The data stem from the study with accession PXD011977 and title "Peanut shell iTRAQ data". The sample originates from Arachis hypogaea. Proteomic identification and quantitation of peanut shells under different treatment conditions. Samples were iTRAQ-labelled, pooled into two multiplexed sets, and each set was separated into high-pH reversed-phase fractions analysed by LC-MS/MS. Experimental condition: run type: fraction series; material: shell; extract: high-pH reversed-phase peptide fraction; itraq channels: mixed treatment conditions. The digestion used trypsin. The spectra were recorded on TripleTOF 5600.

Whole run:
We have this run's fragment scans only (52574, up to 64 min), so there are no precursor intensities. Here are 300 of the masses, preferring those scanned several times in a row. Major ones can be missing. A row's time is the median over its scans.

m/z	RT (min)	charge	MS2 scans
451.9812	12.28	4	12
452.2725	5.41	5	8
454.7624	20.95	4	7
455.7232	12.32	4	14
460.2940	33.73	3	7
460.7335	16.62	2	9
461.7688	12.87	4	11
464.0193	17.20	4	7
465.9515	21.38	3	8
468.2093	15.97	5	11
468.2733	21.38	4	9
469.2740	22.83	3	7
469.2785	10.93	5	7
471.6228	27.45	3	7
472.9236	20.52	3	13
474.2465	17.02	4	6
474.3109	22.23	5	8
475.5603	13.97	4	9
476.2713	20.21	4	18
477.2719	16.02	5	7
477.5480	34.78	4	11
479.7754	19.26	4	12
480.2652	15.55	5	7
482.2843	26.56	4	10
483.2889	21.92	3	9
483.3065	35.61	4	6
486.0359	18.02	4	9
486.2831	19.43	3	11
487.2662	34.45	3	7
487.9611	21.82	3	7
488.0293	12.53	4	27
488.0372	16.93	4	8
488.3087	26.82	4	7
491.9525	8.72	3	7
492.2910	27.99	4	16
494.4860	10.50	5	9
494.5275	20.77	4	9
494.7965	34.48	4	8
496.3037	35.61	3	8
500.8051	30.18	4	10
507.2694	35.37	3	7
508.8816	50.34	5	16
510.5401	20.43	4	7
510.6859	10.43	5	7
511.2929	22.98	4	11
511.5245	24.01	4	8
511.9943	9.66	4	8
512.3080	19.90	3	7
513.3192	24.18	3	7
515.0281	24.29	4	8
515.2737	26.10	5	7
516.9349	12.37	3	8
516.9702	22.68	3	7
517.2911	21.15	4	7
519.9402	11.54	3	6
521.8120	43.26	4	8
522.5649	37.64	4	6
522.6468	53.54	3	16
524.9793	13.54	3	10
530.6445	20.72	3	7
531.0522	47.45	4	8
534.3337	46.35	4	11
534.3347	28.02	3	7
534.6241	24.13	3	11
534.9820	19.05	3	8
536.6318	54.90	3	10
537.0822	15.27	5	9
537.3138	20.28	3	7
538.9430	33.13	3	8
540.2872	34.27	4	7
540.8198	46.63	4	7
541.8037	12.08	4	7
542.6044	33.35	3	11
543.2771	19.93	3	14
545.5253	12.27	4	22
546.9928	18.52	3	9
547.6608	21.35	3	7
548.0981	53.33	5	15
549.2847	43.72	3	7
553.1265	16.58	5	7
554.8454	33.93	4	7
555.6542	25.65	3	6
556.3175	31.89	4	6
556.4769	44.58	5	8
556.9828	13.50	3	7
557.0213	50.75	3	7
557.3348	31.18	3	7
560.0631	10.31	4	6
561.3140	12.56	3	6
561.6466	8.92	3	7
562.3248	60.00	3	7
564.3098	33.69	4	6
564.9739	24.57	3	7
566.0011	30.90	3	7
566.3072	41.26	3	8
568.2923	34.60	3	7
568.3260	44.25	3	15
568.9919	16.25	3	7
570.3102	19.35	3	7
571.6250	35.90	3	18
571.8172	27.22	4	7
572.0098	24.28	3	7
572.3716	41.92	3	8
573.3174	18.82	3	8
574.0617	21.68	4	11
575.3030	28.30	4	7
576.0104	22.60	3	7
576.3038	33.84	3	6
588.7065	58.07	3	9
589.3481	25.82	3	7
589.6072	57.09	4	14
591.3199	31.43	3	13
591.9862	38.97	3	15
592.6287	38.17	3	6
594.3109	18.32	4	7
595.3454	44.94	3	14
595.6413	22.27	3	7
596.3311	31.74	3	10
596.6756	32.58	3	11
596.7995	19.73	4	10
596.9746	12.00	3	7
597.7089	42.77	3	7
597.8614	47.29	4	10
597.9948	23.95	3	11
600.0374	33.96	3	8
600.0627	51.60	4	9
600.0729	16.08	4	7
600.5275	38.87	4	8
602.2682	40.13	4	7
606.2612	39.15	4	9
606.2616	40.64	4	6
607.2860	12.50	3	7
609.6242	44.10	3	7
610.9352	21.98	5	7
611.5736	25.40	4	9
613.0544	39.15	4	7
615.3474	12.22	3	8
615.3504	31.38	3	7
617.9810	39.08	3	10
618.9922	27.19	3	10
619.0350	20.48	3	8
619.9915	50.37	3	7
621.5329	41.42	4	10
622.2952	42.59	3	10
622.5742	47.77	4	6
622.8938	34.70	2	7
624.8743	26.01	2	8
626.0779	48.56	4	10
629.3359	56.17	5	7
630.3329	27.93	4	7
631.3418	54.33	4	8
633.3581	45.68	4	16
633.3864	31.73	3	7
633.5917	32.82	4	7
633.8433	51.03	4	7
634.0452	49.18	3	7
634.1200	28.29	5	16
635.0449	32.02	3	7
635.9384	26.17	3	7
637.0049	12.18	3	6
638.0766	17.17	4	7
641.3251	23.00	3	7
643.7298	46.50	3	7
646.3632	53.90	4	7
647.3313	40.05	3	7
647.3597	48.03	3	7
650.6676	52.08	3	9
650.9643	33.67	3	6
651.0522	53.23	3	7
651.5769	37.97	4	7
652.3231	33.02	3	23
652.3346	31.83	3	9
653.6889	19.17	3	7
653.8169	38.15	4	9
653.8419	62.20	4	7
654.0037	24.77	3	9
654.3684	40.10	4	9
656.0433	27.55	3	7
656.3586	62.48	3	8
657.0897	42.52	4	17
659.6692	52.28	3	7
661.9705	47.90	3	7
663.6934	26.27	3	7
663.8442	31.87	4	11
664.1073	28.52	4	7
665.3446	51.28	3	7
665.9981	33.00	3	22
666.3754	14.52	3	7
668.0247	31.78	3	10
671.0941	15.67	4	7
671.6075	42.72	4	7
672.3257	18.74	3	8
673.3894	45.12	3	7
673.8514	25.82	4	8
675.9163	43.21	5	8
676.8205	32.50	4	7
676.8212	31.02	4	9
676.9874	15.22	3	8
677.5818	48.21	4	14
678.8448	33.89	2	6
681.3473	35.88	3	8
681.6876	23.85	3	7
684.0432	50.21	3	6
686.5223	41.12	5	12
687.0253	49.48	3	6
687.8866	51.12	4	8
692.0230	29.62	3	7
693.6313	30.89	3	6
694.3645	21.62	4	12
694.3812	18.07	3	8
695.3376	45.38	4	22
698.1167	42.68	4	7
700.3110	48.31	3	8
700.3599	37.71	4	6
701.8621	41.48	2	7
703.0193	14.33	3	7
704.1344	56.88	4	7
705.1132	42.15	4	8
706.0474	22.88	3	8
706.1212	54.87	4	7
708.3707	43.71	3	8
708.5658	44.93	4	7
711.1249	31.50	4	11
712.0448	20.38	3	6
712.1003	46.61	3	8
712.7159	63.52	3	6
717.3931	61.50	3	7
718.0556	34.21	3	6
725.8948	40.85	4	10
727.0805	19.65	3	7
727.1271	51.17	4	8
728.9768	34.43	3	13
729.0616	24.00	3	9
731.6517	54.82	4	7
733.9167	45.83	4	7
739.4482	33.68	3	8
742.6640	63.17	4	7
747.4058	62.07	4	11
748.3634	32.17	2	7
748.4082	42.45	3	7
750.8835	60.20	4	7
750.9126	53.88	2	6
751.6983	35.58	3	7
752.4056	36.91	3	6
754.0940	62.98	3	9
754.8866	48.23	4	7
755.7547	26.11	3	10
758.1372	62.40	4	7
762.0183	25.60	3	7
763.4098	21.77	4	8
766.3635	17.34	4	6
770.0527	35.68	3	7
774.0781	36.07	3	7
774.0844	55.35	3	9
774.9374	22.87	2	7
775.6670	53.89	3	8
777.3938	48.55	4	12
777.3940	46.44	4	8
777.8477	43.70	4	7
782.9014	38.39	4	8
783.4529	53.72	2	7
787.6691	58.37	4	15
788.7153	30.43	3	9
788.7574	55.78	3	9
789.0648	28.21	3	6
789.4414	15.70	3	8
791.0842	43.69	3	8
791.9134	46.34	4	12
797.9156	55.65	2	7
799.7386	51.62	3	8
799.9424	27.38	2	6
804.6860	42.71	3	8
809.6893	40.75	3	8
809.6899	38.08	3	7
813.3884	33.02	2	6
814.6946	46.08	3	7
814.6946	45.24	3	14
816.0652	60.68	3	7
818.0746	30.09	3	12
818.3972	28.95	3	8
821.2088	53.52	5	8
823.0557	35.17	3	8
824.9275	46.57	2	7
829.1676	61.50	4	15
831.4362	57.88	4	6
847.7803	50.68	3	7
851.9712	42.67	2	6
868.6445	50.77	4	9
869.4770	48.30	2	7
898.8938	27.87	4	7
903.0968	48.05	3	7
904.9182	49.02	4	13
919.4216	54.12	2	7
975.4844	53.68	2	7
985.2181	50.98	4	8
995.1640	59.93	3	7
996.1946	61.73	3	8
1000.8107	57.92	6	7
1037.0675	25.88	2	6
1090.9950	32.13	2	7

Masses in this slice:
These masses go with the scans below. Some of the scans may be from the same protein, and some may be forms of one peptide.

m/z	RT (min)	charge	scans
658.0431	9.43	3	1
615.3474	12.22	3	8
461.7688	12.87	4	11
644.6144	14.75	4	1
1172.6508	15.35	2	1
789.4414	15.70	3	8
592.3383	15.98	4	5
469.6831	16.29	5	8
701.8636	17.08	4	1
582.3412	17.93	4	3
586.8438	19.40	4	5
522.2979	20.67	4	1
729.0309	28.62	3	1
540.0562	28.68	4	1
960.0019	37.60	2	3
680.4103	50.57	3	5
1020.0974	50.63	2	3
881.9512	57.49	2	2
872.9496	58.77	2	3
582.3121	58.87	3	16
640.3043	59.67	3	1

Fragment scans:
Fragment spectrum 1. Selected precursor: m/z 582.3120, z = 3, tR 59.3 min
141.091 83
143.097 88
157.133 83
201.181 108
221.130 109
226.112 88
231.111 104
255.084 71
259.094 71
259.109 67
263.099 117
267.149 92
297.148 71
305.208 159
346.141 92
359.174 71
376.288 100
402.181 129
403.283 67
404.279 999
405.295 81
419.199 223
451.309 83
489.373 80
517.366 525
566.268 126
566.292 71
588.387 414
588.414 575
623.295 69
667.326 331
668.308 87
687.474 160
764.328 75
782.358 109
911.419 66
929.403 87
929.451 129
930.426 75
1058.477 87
Peak assignments: 376.288 is a1; 402.181 is y3-NH3; 404.279 is b1; 419.199 is y3; 489.373 is a2; 517.366 is b2; 566.268 is y4; 667.326 is y5; 687.474 is b4; 764.328 is y6-H2O; 782.358 is y6; 911.419 is y7-H2O; 929.403 is y7; 1058.477 is y8
Assignment: [+304.2054]-VIAVEFDTFFD[-18.0106]R [good, 85%]
Protein: Legume lectin domain-containing protein (Ahy_A09g041451, A0A445BCT0)

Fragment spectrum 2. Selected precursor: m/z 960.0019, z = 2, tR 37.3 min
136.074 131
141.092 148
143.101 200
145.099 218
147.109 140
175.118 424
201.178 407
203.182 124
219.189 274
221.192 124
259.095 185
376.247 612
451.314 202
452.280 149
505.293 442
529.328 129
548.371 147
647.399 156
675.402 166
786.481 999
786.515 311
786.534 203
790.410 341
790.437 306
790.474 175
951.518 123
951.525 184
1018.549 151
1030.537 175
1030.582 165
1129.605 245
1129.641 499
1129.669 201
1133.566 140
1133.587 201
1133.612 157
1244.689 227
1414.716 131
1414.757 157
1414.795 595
Peak assignments: 175.118 is y1; 376.247 is b1; 505.293 is b2; 647.399 is a4; 675.402 is b4; 786.481 is y8; 790.437 is b5; 951.518 is prec-NH3^2; 1018.549 is b7; 1030.537 is y10; 1129.605 is y11; 1133.566 is b8; 1414.757 is y14
Assignment: [+304.2054]-AEGLDVEDSGLAALVR [firm, 99%]
Protein: AAA+ ATPase domain-containing protein (Ahy_Scaffold5g107798, A0A444WQ76)

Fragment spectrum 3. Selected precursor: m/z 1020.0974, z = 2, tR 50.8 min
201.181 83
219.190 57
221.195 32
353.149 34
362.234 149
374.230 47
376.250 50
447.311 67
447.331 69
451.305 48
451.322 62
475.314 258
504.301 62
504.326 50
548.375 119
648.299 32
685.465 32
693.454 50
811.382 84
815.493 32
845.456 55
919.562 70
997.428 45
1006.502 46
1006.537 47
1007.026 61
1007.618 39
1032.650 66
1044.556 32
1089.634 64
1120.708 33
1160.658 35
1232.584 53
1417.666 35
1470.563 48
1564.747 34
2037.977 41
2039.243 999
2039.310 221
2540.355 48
Peak assignments: 362.234 is b1; 447.331 is a2; 451.322 is y1; 475.314 is b2; 504.301 is y6^2; 685.465 is b4; 693.454 is y3; 919.562 is b6; 1007.618 is y6; 1032.650 is b7; 1120.708 is y7; 2039.243 is prec
Assignment: [+304.2054]-GLPIYAISQVLEK[+304.2054] [firm, 99%]
Protein: Pro-apoptotic serine protease NMA111 (Ahy_A03g011350, A0A445DQH7)

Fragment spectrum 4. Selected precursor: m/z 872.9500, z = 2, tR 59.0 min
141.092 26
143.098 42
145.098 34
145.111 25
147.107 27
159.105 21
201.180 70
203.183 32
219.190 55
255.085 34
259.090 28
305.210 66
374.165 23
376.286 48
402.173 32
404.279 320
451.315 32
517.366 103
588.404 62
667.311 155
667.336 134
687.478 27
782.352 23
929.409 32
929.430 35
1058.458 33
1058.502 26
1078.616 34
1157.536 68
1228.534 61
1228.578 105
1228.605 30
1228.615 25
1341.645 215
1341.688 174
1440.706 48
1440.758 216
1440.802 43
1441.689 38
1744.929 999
The same neutral mass as scan 1, at another charge and at about the same time. Shared peaks include that scan's b1, b2, b4, y5, y6, y7 and y8.
Peak assignments: 376.286 is a1; 402.173 is y3-NH3; 404.279 is b1; 517.366 is b2; 588.404 is b3; 667.311 is y5; 687.478 is b4; 782.352 is y6; 929.409 is y7; 1058.458 is y8; 1078.616 is b7; 1157.536 is y9; 1228.578 is y10; 1341.645 is y11; 1744.929 is prec
Assignment: [+304.2054]-VIAVEFDTFFD[-18.0106]R [fair, 75%]; or [+304.2054]-VIAVEFDT[-18.0106]FFDR [speculative, 10%]
Same sequence; the site is what is uncertain.
Protein: Legume lectin domain-containing protein (Ahy_A09g041451, A0A445BCT0), if the peptide is right

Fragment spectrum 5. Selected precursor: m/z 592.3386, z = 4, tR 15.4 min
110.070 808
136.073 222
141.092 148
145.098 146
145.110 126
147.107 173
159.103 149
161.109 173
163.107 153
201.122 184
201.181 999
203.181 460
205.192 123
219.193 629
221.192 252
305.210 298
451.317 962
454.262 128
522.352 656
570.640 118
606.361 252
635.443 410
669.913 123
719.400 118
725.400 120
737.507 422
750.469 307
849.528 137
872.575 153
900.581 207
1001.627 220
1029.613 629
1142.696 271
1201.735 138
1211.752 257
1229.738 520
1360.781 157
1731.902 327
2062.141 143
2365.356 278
Peak assignments: 110.070 is H immonium; 136.073 is Y immonium; 201.122 is int LS; 305.210 is whole tag; 451.317 is y1; 522.352 is y2; 606.361 is b5-H2O^2; 635.443 is y3; 737.507 is b1; 750.469 is y4; 849.528 is y5; 872.575 is a2; 900.581 is b2; 1001.627 is a3; 1029.613 is b3; 1142.696 is b4; 1201.735 is a5; 1229.738 is b5; 1731.902 is b9
Assignment: [+304.2054]-K[+304.2054]YELSHEVDLAK[+304.2054] with a sodium ion in place of a proton (+21.982 Da) (unlocalised) [good, 90%]
Protein: Legume lectin domain-containing protein (Ahy_A09g041451, A0A445BCT0)

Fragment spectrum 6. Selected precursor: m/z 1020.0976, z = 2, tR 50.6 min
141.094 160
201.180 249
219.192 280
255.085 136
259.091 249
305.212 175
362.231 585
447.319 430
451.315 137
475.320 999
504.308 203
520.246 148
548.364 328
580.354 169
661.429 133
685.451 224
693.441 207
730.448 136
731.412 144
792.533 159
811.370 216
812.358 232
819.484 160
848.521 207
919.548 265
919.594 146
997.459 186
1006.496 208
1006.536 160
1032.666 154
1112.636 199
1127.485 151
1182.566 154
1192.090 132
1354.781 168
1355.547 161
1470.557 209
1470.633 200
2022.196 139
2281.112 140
Same precursor as scan 3 and at about the same time. Shared peaks include that scan's b1, b2, b4, b6, y1, y3 and y6^2.
Peak assignments: 305.212 is whole tag; 362.231 is b1; 447.319 is a2; 451.315 is y1; 475.320 is b2; 504.308 is y6^2; 580.354 is y2; 685.451 is b4; 693.441 is y3; 848.521 is b5; 919.548 is b6; 1354.781 is y9
Assignment: [+304.2054]-GLPIYAISQVLEK[+304.2054] [firm, 99%]
Protein: Pro-apoptotic serine protease NMA111 (Ahy_A03g011350, A0A445DQH7)

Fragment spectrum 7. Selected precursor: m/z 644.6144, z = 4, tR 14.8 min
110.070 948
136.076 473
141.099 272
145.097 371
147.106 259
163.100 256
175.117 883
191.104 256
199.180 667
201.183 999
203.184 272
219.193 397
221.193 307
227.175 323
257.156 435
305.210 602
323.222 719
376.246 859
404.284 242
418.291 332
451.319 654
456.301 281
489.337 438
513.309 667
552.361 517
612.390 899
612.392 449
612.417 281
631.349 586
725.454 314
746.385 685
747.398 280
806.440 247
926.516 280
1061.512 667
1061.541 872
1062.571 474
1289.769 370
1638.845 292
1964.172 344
Peak assignments: 110.070 is H immonium; 175.117 is y1; 257.156 is b2^2; 305.210 is whole tag; 376.246 is b1; 513.309 is b2; 1061.541 is y9
Assignment: [+304.2054]-AHDLDLK[+304.2054]ISPFEANIQR [good, 90%]
Protein: Suppressor of forked domain-containing protein (Ahy_B03g061652, A0A444ZRE9)

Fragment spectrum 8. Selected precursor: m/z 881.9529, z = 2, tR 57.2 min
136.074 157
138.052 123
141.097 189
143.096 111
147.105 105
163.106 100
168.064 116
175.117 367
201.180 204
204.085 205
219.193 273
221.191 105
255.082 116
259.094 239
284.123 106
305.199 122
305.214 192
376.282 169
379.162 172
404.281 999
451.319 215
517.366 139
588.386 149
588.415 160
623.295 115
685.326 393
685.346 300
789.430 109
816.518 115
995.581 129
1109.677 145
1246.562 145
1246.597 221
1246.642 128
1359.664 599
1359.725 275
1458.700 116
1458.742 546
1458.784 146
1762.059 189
Peak assignments: 175.117 is y1; 305.214 is whole tag; 376.282 is a1; 404.281 is b1; 517.366 is b2; 685.326 is y5; 816.518 is b5; 1246.562 is y10; 1359.664 is y11
Assignment: [+304.2054]-VIAVEFDTFFDR [good, 90%]
Protein: Legume lectin domain-containing protein (Ahy_A09g041451, A0A445BCT0)

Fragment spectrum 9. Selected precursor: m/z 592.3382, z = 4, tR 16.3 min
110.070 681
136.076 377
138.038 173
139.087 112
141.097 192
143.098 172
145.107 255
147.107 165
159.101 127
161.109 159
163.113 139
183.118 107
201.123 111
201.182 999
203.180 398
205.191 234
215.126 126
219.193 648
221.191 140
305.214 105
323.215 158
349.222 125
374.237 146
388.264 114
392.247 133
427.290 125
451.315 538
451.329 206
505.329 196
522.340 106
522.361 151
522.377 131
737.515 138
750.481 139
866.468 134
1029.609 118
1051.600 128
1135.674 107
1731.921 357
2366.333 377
Same precursor as scan 5. A modification may sit on another residue here, which would move the fragments between the two sites. Shared peaks include that scan's b1, b9, y1, y2 and y4.
Peak assignments: 110.070 is H immonium; 136.076 is Y immonium; 305.214 is whole tag; 451.315 is y1; 505.329 is y2-NH3; 522.361 is y2; 737.515 is b1; 750.481 is y4; 866.468 is b9^2; 1051.600 is b3; 1731.921 is b9
Assignment: [+304.2054]-K[+304.2054]YELSHEVDLAK[+304.2054] with a sodium ion in place of a proton (+21.982 Da) (unlocalised) [good, 90%]
Protein: Legume lectin domain-containing protein (Ahy_A09g041451, A0A445BCT0)

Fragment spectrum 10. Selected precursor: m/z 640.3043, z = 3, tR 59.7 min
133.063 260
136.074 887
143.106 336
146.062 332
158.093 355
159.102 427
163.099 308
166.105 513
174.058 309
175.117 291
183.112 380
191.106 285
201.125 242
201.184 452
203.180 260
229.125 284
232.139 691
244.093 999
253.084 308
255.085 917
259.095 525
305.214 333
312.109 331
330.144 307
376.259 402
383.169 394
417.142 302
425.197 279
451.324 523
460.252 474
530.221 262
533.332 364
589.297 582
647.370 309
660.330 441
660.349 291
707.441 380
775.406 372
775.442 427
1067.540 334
Peak assignments: 146.062 is a1; 158.093 is y1-NH3; 174.058 is b1; 175.117 is y1; 232.139 is y2; 330.144 is y3-NH3; 417.142 is b3; 460.252 is y4; 530.221 is b4; 589.297 is y5; 660.330 is y6
Assignment: [+42.0106]-MDQLSAISEELAEIDGR [firm, 99%]
Protein: t-SNARE coiled-coil homology domain-containing protein (Ahy_B01g053454, A0A445ARV6)

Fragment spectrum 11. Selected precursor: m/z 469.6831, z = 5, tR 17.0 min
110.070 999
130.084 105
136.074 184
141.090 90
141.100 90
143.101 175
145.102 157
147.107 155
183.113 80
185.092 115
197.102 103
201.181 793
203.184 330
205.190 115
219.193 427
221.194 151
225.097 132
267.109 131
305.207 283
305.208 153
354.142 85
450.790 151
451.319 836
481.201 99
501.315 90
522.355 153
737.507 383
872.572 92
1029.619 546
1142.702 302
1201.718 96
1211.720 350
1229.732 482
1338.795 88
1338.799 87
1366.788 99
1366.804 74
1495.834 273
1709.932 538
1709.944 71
Relative to scan 9, the neutral mass is about 21.94 Da lighter. Recurring here: scan 9's b1, y1 and y2.
Peak assignments: 110.070 is H immonium; 136.074 is Y immonium; 197.102 is int SH-CO; 225.097 is int SH; 267.109 is int HE; 354.142 is int SHE; 450.790 is b2^2; 451.319 is y1; 481.201 is int HEVD; 522.355 is y2; 737.507 is b1; 872.572 is a2; 1029.619 is b3; 1142.702 is b4; 1211.720 is b5-H2O; 1229.732 is b5; 1338.799 is a6; 1366.788 is b6; 1495.834 is b7; 1709.932 is b9
Assignment: [+304.2054]-K[+304.2054]YELSHEVDLAK[+304.2054] [firm, 99%]
Protein: Legume lectin domain-containing protein (Ahy_A09g041451, A0A445BCT0)

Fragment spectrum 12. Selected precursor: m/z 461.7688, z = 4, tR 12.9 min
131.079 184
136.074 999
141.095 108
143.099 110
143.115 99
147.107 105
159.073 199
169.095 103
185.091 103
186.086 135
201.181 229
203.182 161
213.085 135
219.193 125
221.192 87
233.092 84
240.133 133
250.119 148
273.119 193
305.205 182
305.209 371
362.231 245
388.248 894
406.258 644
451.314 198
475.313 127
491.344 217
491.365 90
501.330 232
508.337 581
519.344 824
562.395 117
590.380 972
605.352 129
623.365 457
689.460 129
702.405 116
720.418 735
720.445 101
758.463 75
Peak assignments: 136.074 is Y immonium; 185.091 is int PD-CO; 186.086 is int AN; 213.085 is int PD; 273.119 is int SAN; 406.258 is b1; 451.314 is y1; 491.344 is a2; 501.330 is b2-H2O; 508.337 is y2; 519.344 is b2; 590.380 is b3; 605.352 is y3-H2O; 623.365 is y3; 702.405 is y4-H2O; 720.418 is y4; 758.463 is b5-H2O
Assignment: [+304.2054]-TLAVSANYPDGK[+304.2054] [firm, 99%]
Protein: Legume lectin domain-containing protein (Ahy_A09g041451, A0A445BCT0)

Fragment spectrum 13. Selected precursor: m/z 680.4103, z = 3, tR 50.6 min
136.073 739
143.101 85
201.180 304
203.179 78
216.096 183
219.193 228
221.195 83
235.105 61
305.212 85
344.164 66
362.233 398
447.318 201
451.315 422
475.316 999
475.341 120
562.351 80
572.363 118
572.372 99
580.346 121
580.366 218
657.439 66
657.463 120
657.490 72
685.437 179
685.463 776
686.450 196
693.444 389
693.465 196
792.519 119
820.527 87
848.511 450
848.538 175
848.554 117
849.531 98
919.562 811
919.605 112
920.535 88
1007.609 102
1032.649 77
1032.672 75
Same neutral mass as scan 6, at another charge and at about the same time. Recurring here: scan 6's b1, b2, b4, b5, b6, y1, y2 and y3.
Peak assignments: 136.073 is Y immonium; 305.212 is whole tag; 362.233 is b1; 447.318 is a2; 451.315 is y1; 475.316 is b2; 562.351 is y2-H2O; 572.372 is b3; 580.366 is y2; 657.463 is a4; 685.463 is b4; 693.444 is y3; 792.519 is y4; 820.527 is a5; 848.511 is b5; 919.562 is b6; 1007.609 is y6; 1032.649 is b7
Assignment: [+304.2054]-GLPIYAISQVLEK[+304.2054] [firm, 99%]
Protein: Pro-apoptotic serine protease NMA111 (Ahy_A03g011350, A0A445DQH7)

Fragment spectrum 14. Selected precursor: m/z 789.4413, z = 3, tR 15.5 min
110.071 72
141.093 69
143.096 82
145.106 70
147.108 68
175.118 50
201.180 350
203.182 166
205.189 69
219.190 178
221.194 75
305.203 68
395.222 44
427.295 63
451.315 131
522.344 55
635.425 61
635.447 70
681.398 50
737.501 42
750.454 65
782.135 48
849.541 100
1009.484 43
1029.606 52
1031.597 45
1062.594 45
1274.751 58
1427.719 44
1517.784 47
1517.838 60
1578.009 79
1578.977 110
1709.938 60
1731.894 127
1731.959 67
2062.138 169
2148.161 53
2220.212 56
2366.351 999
Peak assignments: none
Assignment: unassigned

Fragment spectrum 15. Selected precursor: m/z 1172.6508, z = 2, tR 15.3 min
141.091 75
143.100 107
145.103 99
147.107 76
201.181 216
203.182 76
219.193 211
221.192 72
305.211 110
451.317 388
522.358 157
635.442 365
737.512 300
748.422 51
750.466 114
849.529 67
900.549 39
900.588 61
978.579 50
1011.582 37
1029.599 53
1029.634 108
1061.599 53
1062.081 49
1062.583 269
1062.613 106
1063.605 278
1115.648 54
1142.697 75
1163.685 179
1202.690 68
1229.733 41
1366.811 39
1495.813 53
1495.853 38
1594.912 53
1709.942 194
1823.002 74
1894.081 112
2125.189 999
Same neutral mass as scan 11, in a different charge state, but 2 min earlier. The peaks in common include that scan's b3, b4, b5, b6, b7, b9, y1 and y2.
Peak assignments: 451.317 is y1; 522.358 is y2; 635.442 is y3; 737.512 is b1; 748.422 is b7^2; 750.466 is y4; 849.529 is y5; 900.588 is b2; 978.579 is y6; 1029.634 is b3; 1115.648 is y7; 1142.697 is b4; 1163.685 is prec-H2O^2; 1202.690 is y8; 1229.733 is b5; 1366.811 is b6; 1495.853 is b7; 1594.912 is b8; 1709.942 is b9; 1823.002 is b10; 1894.081 is b11
Assignment: [+304.2054]-K[+304.2054]YELSHEVDLAK[+304.2054] [firm, 99%]
Protein: Legume lectin domain-containing protein (Ahy_A09g041451, A0A445BCT0)

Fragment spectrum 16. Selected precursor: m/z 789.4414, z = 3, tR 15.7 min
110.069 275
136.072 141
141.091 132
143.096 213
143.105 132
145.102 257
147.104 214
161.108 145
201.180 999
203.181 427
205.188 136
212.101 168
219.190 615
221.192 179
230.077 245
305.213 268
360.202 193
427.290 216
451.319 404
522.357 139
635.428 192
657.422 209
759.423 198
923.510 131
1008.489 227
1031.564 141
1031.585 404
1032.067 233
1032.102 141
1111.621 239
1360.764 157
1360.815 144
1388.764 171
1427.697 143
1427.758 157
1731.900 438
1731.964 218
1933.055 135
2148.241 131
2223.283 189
Peak assignments: none
Assignment: unknown

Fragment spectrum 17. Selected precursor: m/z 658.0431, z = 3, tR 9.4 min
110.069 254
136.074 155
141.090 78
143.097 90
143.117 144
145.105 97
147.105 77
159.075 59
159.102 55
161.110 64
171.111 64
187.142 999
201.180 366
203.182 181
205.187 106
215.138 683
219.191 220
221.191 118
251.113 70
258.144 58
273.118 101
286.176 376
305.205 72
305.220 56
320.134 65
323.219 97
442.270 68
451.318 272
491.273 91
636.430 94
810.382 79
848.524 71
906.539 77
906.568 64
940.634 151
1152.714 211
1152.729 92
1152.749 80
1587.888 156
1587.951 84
Peak assignments: 136.074 is Y immonium; 143.117 is int AV-CO; 159.075 is int SA; 171.111 is int AV; 187.142 is a2; 215.138 is b2; 258.144 is int AVS; 273.118 is int SAN; 286.176 is b3; 451.318 is y1; 940.634 is y3; 1152.714 is y5; 1587.888 is y9
Assignment: TLAVSANYPDGK[+304.2054]K[+304.2054] [firm, 99%]
Protein: Legume lectin domain-containing protein (Ahy_A09g041451, A0A445BCT0)

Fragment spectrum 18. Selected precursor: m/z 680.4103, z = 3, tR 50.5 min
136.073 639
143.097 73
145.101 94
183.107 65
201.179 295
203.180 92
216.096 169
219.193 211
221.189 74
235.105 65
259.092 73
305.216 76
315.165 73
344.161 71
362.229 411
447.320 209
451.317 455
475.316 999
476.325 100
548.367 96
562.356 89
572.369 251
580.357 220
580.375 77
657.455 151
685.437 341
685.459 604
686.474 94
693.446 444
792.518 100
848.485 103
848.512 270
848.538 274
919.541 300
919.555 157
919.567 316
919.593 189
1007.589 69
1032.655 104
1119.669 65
The same precursor as scan 13 and at about the same time. Recurring here: scan 13's b5, b6, b7, y1, y2, y3, y4 and y6.
Peak assignments: 136.073 is Y immonium; 216.096 is int SQ; 235.105 is int YA; 315.165 is int SQV; 362.229 is b1; 447.320 is a2; 451.317 is y1; 475.316 is b2; 562.356 is y2-H2O; 572.369 is b3; 580.357 is y2; 657.455 is a4; 685.459 is b4; 693.446 is y3; 792.518 is y4; 848.512 is b5; 919.555 is b6; 1007.589 is y6; 1032.655 is b7; 1119.669 is b8
Assignment: [+304.2054]-GLPIYAISQVLEK[+304.2054] [firm, 99%]
Protein: Pro-apoptotic serine protease NMA111 (Ahy_A03g011350, A0A445DQH7)

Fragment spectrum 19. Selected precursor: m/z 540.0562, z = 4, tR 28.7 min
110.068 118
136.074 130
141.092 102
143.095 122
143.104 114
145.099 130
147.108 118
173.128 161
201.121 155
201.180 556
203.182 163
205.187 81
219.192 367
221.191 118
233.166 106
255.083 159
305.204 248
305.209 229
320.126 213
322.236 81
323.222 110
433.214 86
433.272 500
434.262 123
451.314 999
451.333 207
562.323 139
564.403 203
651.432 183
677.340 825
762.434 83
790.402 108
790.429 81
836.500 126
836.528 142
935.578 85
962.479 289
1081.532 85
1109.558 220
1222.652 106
Peak assignments: 320.126 is int DGF; 433.272 is b1; 451.314 is y1; 562.323 is b2; 564.403 is y2; 651.432 is y3; 677.340 is b3; 762.434 is a4; 790.429 is b4; 836.528 is y6; 935.578 is y7; 962.479 is b6; 1109.558 is b7
Assignment: [+304.2054]-QEDIDGFLVGGASLK[+304.2054] [firm, 99%]
Protein: Triosephosphate isomerase (Ahy_B06g082725, A0A444YP41)

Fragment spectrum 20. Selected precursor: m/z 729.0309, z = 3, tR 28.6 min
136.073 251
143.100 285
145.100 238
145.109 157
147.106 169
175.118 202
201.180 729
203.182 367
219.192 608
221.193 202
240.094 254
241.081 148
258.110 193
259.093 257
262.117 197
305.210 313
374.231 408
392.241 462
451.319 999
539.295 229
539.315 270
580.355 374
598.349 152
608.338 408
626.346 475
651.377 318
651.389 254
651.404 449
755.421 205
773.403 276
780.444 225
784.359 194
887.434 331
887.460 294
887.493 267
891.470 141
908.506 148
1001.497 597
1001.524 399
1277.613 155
Peak assignments: 258.110 is int EQ; 262.117 is int FN; 392.241 is b1; 451.319 is y1; 539.315 is b2; 580.355 is y2; 598.349 is a3; 608.338 is b3-H2O; 626.346 is b3; 651.404 is y3; 773.403 is b4; 780.444 is y4; 887.460 is b5; 891.470 is y5-NH3; 908.506 is y5; 1001.497 is b6; 1277.613 is b8
Assignment: [+304.2054]-SFSFNNFEQEAEK[+304.2054] [firm, 99%]
Protein: Legume lectin domain-containing protein (Ahy_A09g041451, A0A445BCT0)

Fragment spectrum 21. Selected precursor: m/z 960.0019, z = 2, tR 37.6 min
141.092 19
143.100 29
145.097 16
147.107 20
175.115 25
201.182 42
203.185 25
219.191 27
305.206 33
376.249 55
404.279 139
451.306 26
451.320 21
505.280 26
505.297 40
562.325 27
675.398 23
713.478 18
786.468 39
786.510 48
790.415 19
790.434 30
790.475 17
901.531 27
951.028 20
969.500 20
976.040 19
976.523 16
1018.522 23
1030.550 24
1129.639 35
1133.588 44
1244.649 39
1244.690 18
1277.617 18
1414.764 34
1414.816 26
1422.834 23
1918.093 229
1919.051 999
The same precursor as scan 2 and at about the same time. Recurring here: that scan's b1, b2, b4, b5, y8, y10 and y14.
Peak assignments: 376.249 is b1; 505.297 is b2; 562.325 is b3; 675.398 is b4; 786.468 is y8; 790.434 is b5; 951.028 is prec-H2O^2; 1018.522 is b7; 1030.550 is y10; 1129.639 is y11; 1244.649 is y12; 1277.617 is b10; 1414.764 is y14; 1919.051 is prec
Assignment: [+304.2054]-AEGLDVEDSGLAALVR [firm, 99%]
Protein: AAA+ ATPase domain-containing protein (Ahy_Scaffold5g107798, A0A444WQ76)

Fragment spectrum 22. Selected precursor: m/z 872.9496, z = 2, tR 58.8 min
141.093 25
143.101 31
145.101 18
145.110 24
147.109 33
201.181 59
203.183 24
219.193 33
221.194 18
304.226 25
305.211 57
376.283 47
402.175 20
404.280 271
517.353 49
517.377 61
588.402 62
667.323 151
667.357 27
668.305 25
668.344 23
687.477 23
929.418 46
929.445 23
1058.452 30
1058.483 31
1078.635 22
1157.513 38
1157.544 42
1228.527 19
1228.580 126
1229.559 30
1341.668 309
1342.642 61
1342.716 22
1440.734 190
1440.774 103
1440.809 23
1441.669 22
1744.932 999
Same neutral mass as scan 1, in a different charge state. Shared peaks include that scan's b1, b4, y5 and y7.
Peak assignments: 376.283 is a1; 402.175 is y3-NH3; 404.280 is b1; 588.402 is b3; 667.323 is y5; 687.477 is b4; 929.418 is y7; 1058.452 is y8; 1157.513 is y9; 1228.580 is y10; 1341.668 is y11; 1744.932 is prec
Assignment: [+304.2054]-VIAVEFDTFFD[-18.0106]R [fair, 75%]; or [+304.2054]-VIAVEFDT[-18.0106]FFDR [speculative, 5%]
Same sequence; the site is what is uncertain.
Protein: Legume lectin domain-containing protein (Ahy_A09g041451, A0A445BCT0), if the peptide is right

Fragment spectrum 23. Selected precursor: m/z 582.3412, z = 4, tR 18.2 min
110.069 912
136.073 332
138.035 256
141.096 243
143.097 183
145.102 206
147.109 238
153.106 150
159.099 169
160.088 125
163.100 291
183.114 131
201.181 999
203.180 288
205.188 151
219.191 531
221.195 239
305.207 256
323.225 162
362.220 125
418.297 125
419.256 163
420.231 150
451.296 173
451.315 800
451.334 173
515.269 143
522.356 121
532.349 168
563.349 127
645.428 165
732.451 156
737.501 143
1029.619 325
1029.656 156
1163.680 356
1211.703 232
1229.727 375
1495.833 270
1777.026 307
Relative to scan 15, the neutral mass is about 17.95 Da lighter. The peaks in common include scan 15's b1, b3, b5, b7, y1 and y2.
Peak assignments: 110.069 is H immonium; 136.073 is Y immonium; 451.315 is y1; 522.356 is y2; 563.349 is b4-NH3^2; 732.451 is y4; 737.501 is b1; 1029.619 is b3; 1163.680 is prec^2; 1211.703 is b5-H2O; 1229.727 is b5; 1495.833 is b7
Assignment: [+304.2054]-K[+304.2054]YELSHEVD[-18.0106]LAK[+304.2054] [good, 85%]
Protein: Legume lectin domain-containing protein (Ahy_A09g041451, A0A445BCT0)

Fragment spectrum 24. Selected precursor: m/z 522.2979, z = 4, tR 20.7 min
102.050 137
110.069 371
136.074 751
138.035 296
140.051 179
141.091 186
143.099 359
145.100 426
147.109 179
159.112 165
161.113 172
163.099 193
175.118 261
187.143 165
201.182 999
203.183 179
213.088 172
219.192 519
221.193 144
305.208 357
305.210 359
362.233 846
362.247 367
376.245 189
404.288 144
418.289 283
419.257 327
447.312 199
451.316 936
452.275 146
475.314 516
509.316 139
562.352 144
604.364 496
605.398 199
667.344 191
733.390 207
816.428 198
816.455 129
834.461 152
Peak assignments: none
Assignment: none found

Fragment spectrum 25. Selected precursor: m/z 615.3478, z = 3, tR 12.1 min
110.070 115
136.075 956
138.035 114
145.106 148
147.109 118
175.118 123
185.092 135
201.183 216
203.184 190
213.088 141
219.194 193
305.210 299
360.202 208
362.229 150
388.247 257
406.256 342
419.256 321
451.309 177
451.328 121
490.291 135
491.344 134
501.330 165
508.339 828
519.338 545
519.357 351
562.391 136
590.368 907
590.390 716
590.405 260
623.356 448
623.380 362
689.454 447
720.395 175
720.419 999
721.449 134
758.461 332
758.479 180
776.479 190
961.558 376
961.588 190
The same neutral mass as scan 12, at another charge. Shared peaks include that scan's b1, b2, b3, y1, y2, y3 and y4.
Peak assignments: 136.075 is Y immonium; 185.092 is int PD-CO; 213.088 is int PD; 305.210 is whole tag; 406.256 is b1; 451.309 is y1; 491.344 is a2; 501.330 is b2-H2O; 508.339 is y2; 519.338 is b2; 562.391 is a3; 590.390 is b3; 623.356 is y3; 689.454 is b4; 720.419 is y4; 758.479 is b5-H2O; 776.479 is b5; 961.558 is b7
Assignment: [+304.2054]-TLAVSANYPDGK[+304.2054] [firm, 99%]
Protein: Legume lectin domain-containing protein (Ahy_A09g041451, A0A445BCT0)

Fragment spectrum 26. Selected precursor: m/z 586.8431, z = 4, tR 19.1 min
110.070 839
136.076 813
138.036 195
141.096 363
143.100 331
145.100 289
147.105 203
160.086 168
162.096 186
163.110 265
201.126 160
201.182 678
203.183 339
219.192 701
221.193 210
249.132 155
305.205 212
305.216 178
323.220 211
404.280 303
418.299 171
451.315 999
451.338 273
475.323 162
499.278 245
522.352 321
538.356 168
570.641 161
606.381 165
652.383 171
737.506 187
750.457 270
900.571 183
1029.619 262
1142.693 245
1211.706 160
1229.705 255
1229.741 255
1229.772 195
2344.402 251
Same neutral mass as scan 11, in a different charge state, but 2 min later. Shared peaks include that scan's b1, b3, b4, b5, y1 and y2.
Peak assignments: 110.070 is H immonium; 136.076 is Y immonium; 451.315 is y1; 499.278 is b7^3; 522.352 is y2; 570.641 is b9^3; 737.506 is b1; 750.457 is y4; 900.571 is b2; 1029.619 is b3; 1142.693 is b4; 1211.706 is b5-H2O; 1229.741 is b5
Assignment: [+304.2054]-K[+304.2054]YELSHEVDLAK[+304.2054] [firm, 99%]
Protein: Legume lectin domain-containing protein (Ahy_A09g041451, A0A445BCT0)

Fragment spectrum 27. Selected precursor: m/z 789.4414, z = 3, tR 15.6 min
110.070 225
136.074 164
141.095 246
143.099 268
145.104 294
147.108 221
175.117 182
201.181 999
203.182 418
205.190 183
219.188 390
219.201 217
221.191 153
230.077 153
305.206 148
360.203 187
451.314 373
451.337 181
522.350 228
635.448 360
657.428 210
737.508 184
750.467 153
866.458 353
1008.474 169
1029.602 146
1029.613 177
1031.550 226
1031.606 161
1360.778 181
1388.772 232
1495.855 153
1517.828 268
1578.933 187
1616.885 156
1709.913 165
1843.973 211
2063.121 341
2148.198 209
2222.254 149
Same neutral mass as scan 9, at another charge. A modification may sit on another residue here, which would move the fragments between the two sites. Recurring here: that scan's b1, b9^2, y1, y2 and y4.
Peak assignments: 110.070 is H immonium; 136.074 is Y immonium; 451.314 is y1; 522.350 is y2; 635.448 is y3; 737.508 is b1; 750.467 is y4; 866.458 is b9^2; 1029.613 is b3; 1517.828 is b7; 1616.885 is b8
Assignment: [+304.2054]-K[+304.2054]YELSHEVDLAK[+304.2054] plus a sodium ion in place of a proton (+21.982 Da), site not determined [good, 90%]
Protein: Legume lectin domain-containing protein (Ahy_A09g041451, A0A445BCT0)

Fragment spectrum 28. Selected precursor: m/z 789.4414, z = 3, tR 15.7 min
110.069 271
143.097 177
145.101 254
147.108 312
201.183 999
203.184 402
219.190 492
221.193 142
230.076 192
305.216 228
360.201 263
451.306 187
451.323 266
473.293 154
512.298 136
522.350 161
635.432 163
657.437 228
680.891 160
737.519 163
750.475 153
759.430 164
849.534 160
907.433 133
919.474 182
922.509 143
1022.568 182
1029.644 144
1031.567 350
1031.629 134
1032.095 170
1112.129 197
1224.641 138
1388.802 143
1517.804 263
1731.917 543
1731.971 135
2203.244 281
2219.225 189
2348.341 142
The same precursor as scan 27 and at about the same time. The peaks in common include that scan's b1, b7, y1, y2, y3 and y4.
Peak assignments: 110.069 is H immonium; 451.323 is y1; 522.350 is y2; 635.432 is y3; 737.519 is b1; 750.475 is y4; 849.534 is y5; 1224.641 is y8; 1517.804 is b7; 1731.917 is b9
Assignment: [+304.2054]-K[+304.2054]YELSHEVDLAK[+304.2054] plus a sodium ion in place of a proton (+21.982 Da), site not determined [good, 90%]
Protein: Legume lectin domain-containing protein (Ahy_A09g041451, A0A445BCT0)

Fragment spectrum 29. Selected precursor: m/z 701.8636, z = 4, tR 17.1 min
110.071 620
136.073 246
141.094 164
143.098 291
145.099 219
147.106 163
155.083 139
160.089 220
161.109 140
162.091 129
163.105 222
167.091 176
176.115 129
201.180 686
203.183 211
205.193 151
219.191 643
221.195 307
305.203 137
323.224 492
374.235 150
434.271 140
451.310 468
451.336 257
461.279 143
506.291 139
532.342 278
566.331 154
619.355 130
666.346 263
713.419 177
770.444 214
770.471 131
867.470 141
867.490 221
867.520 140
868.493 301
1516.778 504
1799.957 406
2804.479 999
Peak assignments: 136.073 is Y immonium; 451.310 is y1; 532.342 is b3
Assignment: [+304.2054]-GGLRATDEVYDLLIEEDC[+57.0215]K[+304.2054] [speculative, 20%]; or [+304.2054]-EAQHRPDGTVIPGNNNSFDK[+304.2054] [speculative, 10%]
Another sequence also explains some of the peaks.
Protein: SAP domain-containing protein (Ahy_A09g044016, A0A445BJF0), if the peptide is right

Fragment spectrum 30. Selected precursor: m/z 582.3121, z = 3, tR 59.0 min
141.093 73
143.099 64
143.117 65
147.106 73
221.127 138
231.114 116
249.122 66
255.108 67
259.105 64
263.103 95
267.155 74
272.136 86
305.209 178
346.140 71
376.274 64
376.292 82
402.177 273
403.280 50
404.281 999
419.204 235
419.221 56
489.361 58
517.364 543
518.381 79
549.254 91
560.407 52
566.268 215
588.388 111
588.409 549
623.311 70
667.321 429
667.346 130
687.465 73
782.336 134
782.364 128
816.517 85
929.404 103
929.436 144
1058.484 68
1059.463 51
The same precursor as scan 1 and at about the same time. Shared peaks include that scan's b1, b2, b4, y3, y4, y5 and y7.
Peak assignments: 221.127 is int TF-CO; 231.114 is int TF-H2O; 249.122 is int TF; 255.108 is y2-NH3; 263.103 is int FD; 272.136 is y2; 376.292 is a1; 402.177 is y3-NH3; 404.281 is b1; 419.204 is y3; 489.361 is a2; 517.364 is b2; 549.254 is y4-NH3; 560.407 is a3; 566.268 is y4; 588.409 is b3; 667.321 is y5; 687.465 is b4; 782.336 is y6; 816.517 is b5; 929.404 is y7
Assignment: [+304.2054]-VIAVEFDTFFD[-18.0106]R [good, 85%]
Protein: Legume lectin domain-containing protein (Ahy_A09g041451, A0A445BCT0)

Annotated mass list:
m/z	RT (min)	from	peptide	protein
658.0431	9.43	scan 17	TLAVSANYPDGK[+304.2054]K[+304.2054]	Legume lectin domain-containing protein (A0A445BCT0)
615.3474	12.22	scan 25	[+304.2054]-TLAVSANYPDGK[+304.2054]	Legume lectin domain-containing protein (A0A445BCT0)
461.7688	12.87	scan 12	[+304.2054]-TLAVSANYPDGK[+304.2054]	Legume lectin domain-containing protein (A0A445BCT0)
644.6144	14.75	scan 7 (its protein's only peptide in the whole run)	[+304.2054]-AHDLDLK[+304.2054]ISPFEANIQR	Suppressor of forked domain-containing protein (A0A444ZRE9) (rests on one peptide)
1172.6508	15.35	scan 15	[+304.2054]-K[+304.2054]YELSHEVDLAK[+304.2054]	Legume lectin domain-containing protein (A0A445BCT0)
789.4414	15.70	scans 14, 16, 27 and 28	[+304.2054]-K[+304.2054]YELSHEVDLAK[+304.2054] + a sodium ion in place of a proton (+21.982 Da) (site open)	Legume lectin domain-containing protein (A0A445BCT0)
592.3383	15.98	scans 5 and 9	[+304.2054]-K[+304.2054]YELSHEVDLAK[+304.2054] with a sodium ion in place of a proton (+21.982 Da); the site is not settled	Legume lectin domain-containing protein (A0A445BCT0)
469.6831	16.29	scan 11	[+304.2054]-K[+304.2054]YELSHEVDLAK[+304.2054]	Legume lectin domain-containing protein (A0A445BCT0)
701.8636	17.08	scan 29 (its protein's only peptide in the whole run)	[+304.2054]-GGLRATDEVYDLLIEEDC[+57.0215]K[+304.2054] (only a guess)	SAP domain-containing protein (A0A445BJF0), if the peptide is right (rests on one peptide)
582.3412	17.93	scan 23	[+304.2054]-K[+304.2054]YELSHEVD[-18.0106]LAK[+304.2054]	Legume lectin domain-containing protein (A0A445BCT0)
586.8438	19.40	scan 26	[+304.2054]-K[+304.2054]YELSHEVDLAK[+304.2054]	Legume lectin domain-containing protein (A0A445BCT0)
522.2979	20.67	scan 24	no label	-
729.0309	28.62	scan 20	[+304.2054]-SFSFNNFEQEAEK[+304.2054]	Legume lectin domain-containing protein (A0A445BCT0)
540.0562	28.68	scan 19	[+304.2054]-QEDIDGFLVGGASLK[+304.2054]	Triosephosphate isomerase (A0A444YP41)
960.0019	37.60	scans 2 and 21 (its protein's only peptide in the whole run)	[+304.2054]-AEGLDVEDSGLAALVR	AAA+ ATPase domain-containing protein (A0A444WQ76) (rests on one peptide)
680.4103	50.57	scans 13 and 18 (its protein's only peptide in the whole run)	[+304.2054]-GLPIYAISQVLEK[+304.2054]	Pro-apoptotic serine protease NMA111 (A0A445DQH7) (rests on one peptide)
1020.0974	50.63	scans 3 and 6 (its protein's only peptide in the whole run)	[+304.2054]-GLPIYAISQVLEK[+304.2054]	Pro-apoptotic serine protease NMA111 (A0A445DQH7) (rests on one peptide)
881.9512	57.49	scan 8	[+304.2054]-VIAVEFDTFFDR	Legume lectin domain-containing protein (A0A445BCT0)
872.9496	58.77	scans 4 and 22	[+304.2054]-VIAVEFDTFFD[-18.0106]R (uncertain)	Legume lectin domain-containing protein (A0A445BCT0), if the peptide is right
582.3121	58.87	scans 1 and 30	[+304.2054]-VIAVEFDTFFD[-18.0106]R	Legume lectin domain-containing protein (A0A445BCT0)
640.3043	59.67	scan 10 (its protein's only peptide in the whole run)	[+42.0106]-MDQLSAISEELAEIDGR	t-SNARE coiled-coil homology domain-containing protein (A0A445ARV6) (rests on one peptide)

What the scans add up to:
- Scans 1, 5, 8, 9, 11, 12, 15, 17, 20, 23, 25, 26, 27, 28 and 30: 5 peptides of Legume lectin domain-containing protein (Ahy_A09g041451, A0A445BCT0). These scans cover residues 29-41, 146-157 and 204-227 of its 278 residues. Scans 4 and 22 may belong here too.